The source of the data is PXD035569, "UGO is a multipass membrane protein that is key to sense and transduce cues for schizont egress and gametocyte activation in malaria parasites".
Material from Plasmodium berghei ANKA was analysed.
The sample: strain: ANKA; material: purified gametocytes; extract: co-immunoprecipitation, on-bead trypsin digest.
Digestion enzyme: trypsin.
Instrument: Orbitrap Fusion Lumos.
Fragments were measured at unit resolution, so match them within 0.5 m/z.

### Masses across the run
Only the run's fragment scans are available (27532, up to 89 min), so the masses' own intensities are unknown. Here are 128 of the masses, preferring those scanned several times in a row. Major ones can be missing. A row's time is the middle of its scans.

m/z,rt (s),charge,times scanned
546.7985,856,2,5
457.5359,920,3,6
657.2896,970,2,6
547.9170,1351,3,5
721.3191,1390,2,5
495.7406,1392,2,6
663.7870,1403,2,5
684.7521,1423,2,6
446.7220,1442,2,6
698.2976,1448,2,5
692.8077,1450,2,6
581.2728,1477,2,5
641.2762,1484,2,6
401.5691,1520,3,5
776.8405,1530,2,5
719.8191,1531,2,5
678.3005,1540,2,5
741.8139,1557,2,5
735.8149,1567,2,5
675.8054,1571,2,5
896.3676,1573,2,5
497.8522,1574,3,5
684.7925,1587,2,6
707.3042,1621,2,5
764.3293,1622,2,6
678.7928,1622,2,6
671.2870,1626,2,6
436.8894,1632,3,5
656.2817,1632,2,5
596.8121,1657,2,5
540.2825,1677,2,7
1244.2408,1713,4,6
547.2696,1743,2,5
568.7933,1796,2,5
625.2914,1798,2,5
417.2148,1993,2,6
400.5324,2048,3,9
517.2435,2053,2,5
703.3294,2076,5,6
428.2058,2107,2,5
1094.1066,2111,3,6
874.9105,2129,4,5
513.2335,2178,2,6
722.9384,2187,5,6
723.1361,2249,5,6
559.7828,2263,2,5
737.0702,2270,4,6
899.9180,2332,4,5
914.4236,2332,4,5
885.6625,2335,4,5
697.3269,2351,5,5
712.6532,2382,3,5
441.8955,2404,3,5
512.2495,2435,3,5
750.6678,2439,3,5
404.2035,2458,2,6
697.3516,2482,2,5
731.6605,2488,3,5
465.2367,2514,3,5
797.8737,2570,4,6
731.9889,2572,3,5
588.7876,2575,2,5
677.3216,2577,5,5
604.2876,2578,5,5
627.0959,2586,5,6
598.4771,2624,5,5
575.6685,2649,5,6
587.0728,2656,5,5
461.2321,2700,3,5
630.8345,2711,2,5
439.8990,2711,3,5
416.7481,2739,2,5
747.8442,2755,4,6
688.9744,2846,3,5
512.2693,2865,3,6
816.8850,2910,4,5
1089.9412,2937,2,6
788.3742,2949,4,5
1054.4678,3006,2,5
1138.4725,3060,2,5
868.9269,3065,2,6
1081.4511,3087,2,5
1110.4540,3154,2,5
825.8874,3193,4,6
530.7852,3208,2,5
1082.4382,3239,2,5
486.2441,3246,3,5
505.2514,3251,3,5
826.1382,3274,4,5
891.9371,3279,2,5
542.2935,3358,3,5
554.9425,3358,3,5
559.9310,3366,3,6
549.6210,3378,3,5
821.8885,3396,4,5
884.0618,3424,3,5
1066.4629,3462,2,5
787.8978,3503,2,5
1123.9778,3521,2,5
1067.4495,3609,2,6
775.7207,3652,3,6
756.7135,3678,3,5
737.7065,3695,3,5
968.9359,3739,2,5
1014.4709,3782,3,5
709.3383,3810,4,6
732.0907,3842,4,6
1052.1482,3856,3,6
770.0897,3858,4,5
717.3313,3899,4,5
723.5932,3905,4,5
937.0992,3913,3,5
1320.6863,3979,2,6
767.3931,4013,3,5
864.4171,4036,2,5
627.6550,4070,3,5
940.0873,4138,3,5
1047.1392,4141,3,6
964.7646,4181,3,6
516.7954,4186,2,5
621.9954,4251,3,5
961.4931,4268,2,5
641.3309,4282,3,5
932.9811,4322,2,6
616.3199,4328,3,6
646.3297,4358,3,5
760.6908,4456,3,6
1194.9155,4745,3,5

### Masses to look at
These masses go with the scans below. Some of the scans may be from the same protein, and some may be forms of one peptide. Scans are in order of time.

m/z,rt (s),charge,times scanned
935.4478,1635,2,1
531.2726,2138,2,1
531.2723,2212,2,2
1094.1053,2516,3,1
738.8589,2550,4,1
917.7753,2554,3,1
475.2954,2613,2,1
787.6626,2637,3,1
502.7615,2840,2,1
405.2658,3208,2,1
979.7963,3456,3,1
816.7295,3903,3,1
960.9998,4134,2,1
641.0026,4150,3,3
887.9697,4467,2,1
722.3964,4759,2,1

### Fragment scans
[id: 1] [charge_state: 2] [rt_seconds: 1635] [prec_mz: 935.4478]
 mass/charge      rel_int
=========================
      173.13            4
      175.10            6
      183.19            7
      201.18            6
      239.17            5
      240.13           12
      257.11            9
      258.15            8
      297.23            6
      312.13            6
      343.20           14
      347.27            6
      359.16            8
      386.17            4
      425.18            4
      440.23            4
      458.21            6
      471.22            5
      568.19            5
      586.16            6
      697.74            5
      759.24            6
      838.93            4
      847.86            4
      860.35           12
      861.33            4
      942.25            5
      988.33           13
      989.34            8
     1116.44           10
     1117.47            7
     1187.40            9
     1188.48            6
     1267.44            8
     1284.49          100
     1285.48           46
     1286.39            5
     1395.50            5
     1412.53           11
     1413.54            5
Candidate sequences: {"VTEQQPAQQTC(cam)QQPAR": "confident"}
Fragment assignments: 173.13 is a2, 175.10 is y1, 201.18 is b2, 312.13 is b3-18, 343.20 is y3, 440.23 is b4-18, 458.21 is b4, 471.22 is y4, 568.19 is b5-18, 586.16 is b5, 697.74 is y12-18^2, 759.24 is y6, 860.35 is y7, 861.33 is y7 M+1, 988.33 is y8, 989.34 is y8 M+1, 1116.44 is y9, 1117.47 is y9 M+1, 1187.40 is y10, 1188.48 is y10 M+1, 1267.44 is y11-17, 1284.49 is y11, 1285.48 is y11 M+1, 1395.50 is y12-17, 1412.53 is y12, 1413.54 is y12 M+1

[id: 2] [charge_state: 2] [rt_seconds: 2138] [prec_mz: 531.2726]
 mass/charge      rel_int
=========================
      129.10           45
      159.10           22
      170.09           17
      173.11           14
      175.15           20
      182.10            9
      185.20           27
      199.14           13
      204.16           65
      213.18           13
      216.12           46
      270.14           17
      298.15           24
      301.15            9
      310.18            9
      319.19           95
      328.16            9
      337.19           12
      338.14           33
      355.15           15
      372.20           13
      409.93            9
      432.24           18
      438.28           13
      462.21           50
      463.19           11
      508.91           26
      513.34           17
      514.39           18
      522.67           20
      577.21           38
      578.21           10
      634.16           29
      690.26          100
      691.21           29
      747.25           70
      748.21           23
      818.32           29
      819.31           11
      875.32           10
Candidate sequences: {"WK(cam)IDGTER": "likely", "(cam)-WKIDGTER": "unlikely"}
The site of the modification is ambiguous.
Fragment assignments (best match): 175.15 is y1, 355.15 is b2-17, 372.20 is b2, 438.28 is y7^2, 462.21 is y4, 463.19 is y4 M+1, 577.21 is y5, 578.21 is y5 M+1, 690.26 is y6, 691.21 is y6 M+1, 875.32 is y7

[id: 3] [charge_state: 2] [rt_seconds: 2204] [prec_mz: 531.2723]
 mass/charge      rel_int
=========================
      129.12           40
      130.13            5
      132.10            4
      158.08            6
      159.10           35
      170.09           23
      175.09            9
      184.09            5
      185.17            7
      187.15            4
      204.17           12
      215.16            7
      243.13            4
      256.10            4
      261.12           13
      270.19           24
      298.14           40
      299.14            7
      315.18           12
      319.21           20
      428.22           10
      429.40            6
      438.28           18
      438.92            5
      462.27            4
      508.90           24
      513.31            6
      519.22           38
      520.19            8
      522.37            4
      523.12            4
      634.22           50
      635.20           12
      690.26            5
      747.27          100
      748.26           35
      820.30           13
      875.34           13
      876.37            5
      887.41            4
Candidate sequences: {"WKIDGTE(cam)R": "likely"}
Fragment assignments: 158.08 is y1-17, 175.09 is y1, 298.14 is b2-17, 315.18 is b2, 428.22 is b3, 438.28 is y7^2, 462.27 is y3, 519.22 is y4, 520.19 is y4 M+1, 522.37 is p-18^2, 634.22 is y5, 635.20 is y5 M+1, 747.27 is y6, 748.26 is y6 M+1, 875.34 is y7, 876.37 is y7 M+1, 887.41 is b7

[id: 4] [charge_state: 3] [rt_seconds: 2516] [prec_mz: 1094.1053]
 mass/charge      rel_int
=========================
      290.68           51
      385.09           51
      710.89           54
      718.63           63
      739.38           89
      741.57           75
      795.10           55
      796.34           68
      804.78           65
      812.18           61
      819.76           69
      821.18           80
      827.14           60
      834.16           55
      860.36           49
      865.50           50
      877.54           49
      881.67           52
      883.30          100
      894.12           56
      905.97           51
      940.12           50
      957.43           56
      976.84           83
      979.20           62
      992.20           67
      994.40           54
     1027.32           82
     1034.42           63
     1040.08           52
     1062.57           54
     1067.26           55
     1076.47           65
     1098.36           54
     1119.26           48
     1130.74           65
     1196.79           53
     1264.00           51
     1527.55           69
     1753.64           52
Candidate sequences: {"GGSGGSH(cam)GGGSGFGGESGGSYGGGEEASGSGGGYGGGSGK": "unlikely", "GGSGGSHGGGSGFGGE(cam)SGGSYGGGEEASGSGGGYGGGSGK": "unlikely"}
The site of the modification is ambiguous.
Fragment assignments (best match): 385.09 is b6-18 or b10^2, 739.38 is y9, 796.34 is y10, 877.54 is b21^2, 883.30 is y11, 905.97 is b22^2, 1027.32 is y13 or b25^2, 1098.36 is y14, 1527.55 is y19, 1753.64 is b21

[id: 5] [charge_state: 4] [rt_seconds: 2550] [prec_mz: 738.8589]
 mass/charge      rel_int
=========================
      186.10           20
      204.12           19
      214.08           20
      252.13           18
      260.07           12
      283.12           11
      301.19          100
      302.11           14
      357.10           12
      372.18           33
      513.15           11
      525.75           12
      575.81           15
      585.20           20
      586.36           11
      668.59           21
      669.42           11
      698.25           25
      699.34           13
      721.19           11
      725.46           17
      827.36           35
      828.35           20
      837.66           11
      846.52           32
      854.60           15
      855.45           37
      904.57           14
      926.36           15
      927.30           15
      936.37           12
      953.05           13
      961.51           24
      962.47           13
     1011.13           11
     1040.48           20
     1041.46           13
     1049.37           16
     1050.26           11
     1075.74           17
Candidate sequences: no confident match

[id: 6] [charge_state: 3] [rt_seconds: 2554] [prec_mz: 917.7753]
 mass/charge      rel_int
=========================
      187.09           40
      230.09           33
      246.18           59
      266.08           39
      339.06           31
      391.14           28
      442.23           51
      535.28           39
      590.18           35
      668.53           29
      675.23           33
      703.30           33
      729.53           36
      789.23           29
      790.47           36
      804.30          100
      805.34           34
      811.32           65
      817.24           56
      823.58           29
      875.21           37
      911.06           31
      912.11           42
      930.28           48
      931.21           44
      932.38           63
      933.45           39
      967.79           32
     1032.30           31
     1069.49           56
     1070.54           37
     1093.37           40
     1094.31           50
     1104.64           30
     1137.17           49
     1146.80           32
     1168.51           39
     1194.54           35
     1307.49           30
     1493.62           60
Candidate sequences: {"ADYESHNLYTC(cam)EVVHKTSSSPVVK isolated at M+1": "confident"}
Fragment assignments: 187.09 is b2, 246.18 is y2, 442.23 is y4, 535.28 is y10^2, 703.30 is y7, 789.23 is a7, 804.30 is y8, 805.34 is y8 M+1, 817.24 is b7, 911.06 is y16^2, 930.28 is b8, 932.38 is y9, 933.45 is y9 M+1, 967.79 is y17^2, 1069.49 is y10, 1070.54 is y10 M+1, 1093.37 is b9 or y19^2, 1168.51 is y11, 1194.54 is b10 or b21-18^2

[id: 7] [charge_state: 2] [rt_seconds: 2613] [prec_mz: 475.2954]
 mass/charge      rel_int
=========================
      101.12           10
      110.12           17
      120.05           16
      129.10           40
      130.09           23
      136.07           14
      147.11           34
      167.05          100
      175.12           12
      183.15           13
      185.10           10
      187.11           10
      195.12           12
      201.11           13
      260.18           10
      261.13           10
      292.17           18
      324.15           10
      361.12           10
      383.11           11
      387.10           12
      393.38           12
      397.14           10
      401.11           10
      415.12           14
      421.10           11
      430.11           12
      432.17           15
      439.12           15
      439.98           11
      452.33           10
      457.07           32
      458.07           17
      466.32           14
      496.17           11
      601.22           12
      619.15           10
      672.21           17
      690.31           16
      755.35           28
Candidate sequences: {"H(cam)PIITALK": "likely", "(cam)-HPIITALK": "unlikely"}
The site of the modification is ambiguous.
Fragment assignments (best match): 129.10 is y1-18, 147.11 is y1, 167.05 is a1, 260.18 is y2, 292.17 is b2, 387.10 is b3-18, 432.17 is y4, 466.32 is p-18^2, 601.22 is b5-18, 619.15 is b5, 690.31 is b6, 755.35 is y7

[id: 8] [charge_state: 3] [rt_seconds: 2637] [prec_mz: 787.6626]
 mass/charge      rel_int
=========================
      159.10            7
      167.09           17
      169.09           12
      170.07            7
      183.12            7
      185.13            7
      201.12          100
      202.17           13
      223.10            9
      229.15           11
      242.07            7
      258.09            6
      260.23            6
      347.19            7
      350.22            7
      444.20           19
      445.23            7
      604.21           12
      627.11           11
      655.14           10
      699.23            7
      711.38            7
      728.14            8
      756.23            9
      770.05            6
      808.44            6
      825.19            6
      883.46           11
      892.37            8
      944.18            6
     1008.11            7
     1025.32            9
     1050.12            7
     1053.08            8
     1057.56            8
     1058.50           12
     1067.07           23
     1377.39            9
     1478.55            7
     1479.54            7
Candidate sequences: no peptide assigned

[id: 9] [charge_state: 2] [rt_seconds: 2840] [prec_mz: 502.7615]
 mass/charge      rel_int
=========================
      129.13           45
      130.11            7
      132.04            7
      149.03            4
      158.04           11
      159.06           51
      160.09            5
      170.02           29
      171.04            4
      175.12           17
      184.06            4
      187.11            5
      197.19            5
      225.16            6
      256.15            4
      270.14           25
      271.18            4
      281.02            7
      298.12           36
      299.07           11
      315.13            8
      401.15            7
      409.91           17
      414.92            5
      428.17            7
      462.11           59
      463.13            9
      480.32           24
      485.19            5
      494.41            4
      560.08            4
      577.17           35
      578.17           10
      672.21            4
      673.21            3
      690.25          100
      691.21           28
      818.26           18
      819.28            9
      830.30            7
Candidate sequences: {"WKIDGTER": "confident"}
Fragment assignments: 158.04 is y1-17, 175.12 is y1, 298.12 is b2-17, 315.13 is b2, 409.91 is y7^2, 428.17 is b3, 462.11 is y4, 463.13 is y4 M+1, 560.08 is y5-17, 577.17 is y5, 578.17 is y5 M+1, 672.21 is y6-18, 690.25 is y6, 691.21 is y6 M+1, 818.26 is y7, 819.28 is y7 M+1, 830.30 is b7

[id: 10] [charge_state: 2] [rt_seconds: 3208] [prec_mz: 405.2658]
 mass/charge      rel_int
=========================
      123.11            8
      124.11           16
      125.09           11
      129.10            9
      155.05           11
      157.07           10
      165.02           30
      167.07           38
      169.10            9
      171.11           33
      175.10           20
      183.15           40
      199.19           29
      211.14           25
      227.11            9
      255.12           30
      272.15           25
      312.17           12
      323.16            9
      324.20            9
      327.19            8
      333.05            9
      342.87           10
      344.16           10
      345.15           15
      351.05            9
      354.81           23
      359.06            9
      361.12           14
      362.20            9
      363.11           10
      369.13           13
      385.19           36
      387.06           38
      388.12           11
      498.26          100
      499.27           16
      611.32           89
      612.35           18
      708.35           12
Candidate sequences: {"TPLIIPR": "confident"}
Fragment assignments: 157.07 is y1-18, 171.11 is a2, 175.10 is y1, 199.19 is b2, 255.12 is y2-17, 272.15 is y2, 312.17 is b3, 354.81 is y6^2, 385.19 is y3, 498.26 is y4, 499.27 is y4 M+1, 611.32 is y5, 612.35 is y5 M+1, 708.35 is y6

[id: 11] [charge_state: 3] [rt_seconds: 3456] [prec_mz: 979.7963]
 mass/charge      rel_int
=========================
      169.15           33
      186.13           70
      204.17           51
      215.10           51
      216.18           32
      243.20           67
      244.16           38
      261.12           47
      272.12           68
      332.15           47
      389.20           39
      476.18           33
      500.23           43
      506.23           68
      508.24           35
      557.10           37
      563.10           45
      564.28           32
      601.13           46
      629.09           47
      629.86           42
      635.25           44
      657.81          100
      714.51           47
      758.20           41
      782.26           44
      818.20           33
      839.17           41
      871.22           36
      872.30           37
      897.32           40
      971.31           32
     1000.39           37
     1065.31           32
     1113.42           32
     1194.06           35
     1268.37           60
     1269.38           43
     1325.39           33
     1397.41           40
Candidate sequences: {"LEKEIETYH(cam)NLLEGGQEDFESSGAGK": "unlikely", "LEKEIE(cam)TYHNLLEGGQEDFESSGAGK": "unlikely", "LEK(cam)EIETYHNLLEGGQEDFESSGAGK": "unlikely", "LEKE(cam)IETYHNLLEGGQEDFESSGAGK": "unlikely"}
The site of the modification is ambiguous.
Fragment assignments (best match): 186.13 is y2-18 or b3^2, 204.17 is y2, 215.10 is a2, 243.20 is b2, 332.15 is y4, 500.23 is b4, 506.23 is y6, 635.25 is y7, 657.81 is b10^2, 714.51 is b11^2, 782.26 is y8, 897.32 is y9, 1268.37 is y13, 1269.38 is y13 M+1, 1397.41 is y14

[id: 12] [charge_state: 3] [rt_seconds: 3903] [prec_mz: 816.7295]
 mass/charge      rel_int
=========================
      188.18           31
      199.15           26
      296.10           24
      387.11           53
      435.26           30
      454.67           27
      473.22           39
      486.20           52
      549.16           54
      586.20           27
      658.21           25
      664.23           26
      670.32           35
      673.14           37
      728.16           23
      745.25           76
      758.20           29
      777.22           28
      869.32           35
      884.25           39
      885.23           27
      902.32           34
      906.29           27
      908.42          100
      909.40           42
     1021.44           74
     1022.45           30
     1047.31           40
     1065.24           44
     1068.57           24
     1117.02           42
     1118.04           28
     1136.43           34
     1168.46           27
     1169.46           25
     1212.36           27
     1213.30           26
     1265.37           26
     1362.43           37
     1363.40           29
Candidate sequences: {"NTPPTMDTDGSYFLYSK(cam)LNVK": "possible"}
Fragment assignments: 454.67 is y7^2, 473.22 is y4, 658.21 is y5, 745.25 is y6, 908.42 is y7, 909.40 is y7 M+1, 1021.44 is y8, 1022.45 is y8 M+1, 1068.57 is y18^2, 1117.02 is y19^2, 1168.46 is y9, 1169.46 is y9 M+1

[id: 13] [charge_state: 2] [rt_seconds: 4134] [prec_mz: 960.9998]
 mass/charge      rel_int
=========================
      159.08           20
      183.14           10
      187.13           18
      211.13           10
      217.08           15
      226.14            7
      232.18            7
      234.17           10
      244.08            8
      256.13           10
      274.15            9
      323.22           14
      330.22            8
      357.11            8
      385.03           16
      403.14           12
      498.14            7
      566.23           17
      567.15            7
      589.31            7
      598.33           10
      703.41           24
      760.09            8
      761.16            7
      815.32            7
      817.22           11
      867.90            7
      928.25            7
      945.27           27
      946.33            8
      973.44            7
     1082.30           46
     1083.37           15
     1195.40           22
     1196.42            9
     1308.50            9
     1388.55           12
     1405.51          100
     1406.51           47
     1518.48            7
Candidate sequences: {"SVSELPILHQD(cam)WLNGR": "likely"}
Fragment assignments: 187.13 is b2, 274.15 is b3, 385.03 is b4-18, 403.14 is b4, 498.14 is b5-18, 589.31 is y9-18^2, 598.33 is y9^2, 703.41 is y11^2, 760.09 is y12^2, 815.32 is y13-18^2, 817.22 is y6, 867.90 is y14^2, 928.25 is y7-17, 945.27 is y7, 946.33 is y7 M+1, 1082.30 is y8, 1083.37 is y8 M+1, 1195.40 is y9, 1196.42 is y9 M+1, 1308.50 is y10, 1388.55 is y11-17, 1405.51 is y11, 1406.51 is y11 M+1

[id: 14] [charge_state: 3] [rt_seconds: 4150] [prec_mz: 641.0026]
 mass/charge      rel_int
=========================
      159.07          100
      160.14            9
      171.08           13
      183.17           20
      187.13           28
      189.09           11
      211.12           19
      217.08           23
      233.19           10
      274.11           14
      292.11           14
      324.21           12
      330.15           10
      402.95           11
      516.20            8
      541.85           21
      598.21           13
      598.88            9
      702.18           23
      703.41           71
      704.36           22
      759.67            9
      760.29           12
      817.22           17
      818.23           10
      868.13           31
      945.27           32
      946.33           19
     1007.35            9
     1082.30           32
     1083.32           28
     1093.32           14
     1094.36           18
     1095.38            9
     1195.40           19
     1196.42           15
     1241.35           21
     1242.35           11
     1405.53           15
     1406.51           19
Candidate sequences: none found

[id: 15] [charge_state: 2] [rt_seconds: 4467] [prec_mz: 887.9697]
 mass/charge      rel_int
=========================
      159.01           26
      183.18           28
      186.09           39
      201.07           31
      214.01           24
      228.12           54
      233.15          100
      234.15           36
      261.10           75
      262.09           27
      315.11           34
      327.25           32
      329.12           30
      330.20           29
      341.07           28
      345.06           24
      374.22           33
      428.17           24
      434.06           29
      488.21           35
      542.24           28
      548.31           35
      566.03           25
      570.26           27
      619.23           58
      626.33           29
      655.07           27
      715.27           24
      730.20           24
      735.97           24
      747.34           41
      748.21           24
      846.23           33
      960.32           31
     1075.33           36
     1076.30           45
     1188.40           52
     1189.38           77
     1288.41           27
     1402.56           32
Candidate sequences: {"FLLNVLDNVQANAESK": "confident"}
Fragment assignments: 233.15 is a2, 261.10 is b2, 345.06 is y3-18, 374.22 is b3, 434.06 is y4, 488.21 is b4, 548.31 is y5, 570.26 is b5-17, 619.23 is y6, 730.20 is y7-17, 747.34 is y7, 748.21 is y7 M+1, 846.23 is y8, 960.32 is y9, 1075.33 is y10, 1188.40 is y11

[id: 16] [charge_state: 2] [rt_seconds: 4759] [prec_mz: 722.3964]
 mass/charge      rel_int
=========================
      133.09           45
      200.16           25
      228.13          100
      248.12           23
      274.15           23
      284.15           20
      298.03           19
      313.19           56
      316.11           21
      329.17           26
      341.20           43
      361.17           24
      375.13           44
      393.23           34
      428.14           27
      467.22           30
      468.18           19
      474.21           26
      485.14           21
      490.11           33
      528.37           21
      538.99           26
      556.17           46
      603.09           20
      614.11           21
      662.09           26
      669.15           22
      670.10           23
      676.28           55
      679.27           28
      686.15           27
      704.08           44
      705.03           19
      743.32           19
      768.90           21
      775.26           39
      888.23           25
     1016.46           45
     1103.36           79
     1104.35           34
Candidate sequences: {"(ac)-ANISGALVWELTK": "confident"}
Fragment assignments: 200.16 is a2, 228.13 is b2, 248.12 is y2, 313.19 is a3, 341.20 is b3, 361.17 is y3, 428.14 is b4, 467.22 is b5-18, 485.14 is b5, 490.11 is y4, 556.17 is b6, 669.15 is b7, 676.28 is y5, 775.26 is y6, 888.23 is y7, 1016.46 is y9, 1103.36 is y10, 1104.35 is y10 M+1

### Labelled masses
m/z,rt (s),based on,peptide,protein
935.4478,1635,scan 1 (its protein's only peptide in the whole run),VTEQQPAQQTC(cam)QQPAR,Serine repeat antigen 1 (A0A509AH14) (rests on one peptide)
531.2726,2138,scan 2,WK(cam)IDGTER (uncertain),-
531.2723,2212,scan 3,WKIDGTE(cam)R (uncertain),-
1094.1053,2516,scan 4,GGSGGSH(cam)GGGSGFGGESGGSYGGGEEASGSGGGYGGGSGK (only a guess),"KRT9 of Homo sapiens (or a close relative), a contaminant, if the peptide is right"
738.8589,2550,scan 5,unknown,-
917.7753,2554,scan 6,ADYESHNLYTC(cam)EVVHKTSSSPVVK isolated at M+1,-
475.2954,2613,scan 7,H(cam)PIITALK (site uncertain),"Heat shock protein 90, putative (A0A509ANB9)"
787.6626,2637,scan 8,unknown,-
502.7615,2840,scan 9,WKIDGTER,-
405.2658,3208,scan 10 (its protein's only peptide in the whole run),TPLIIPR,Small exported protein (A0A509AGP1) (rests on one peptide)
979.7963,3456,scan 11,LEKEIETYH(cam)NLLEGGQEDFESSGAGK (only a guess),"KRT9 of Homo sapiens (or a close relative), a contaminant, if the peptide is right"
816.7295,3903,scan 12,NTPPTMDTDGSYFLYSK(cam)LNVK (only a guess),-
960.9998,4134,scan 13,SVSELPILHQD(cam)WLNGR (uncertain),-
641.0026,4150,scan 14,unknown,-
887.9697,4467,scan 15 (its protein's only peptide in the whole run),FLLNVLDNVQANAESK,Large ribosomal subunit protein uL22 (A0A509APV4) (rests on one peptide)
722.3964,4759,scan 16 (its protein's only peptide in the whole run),(ac)-ANISGALVWELTK,"60S ribosomal protein L28, putative (A0A509AJD2) (rests on one peptide)"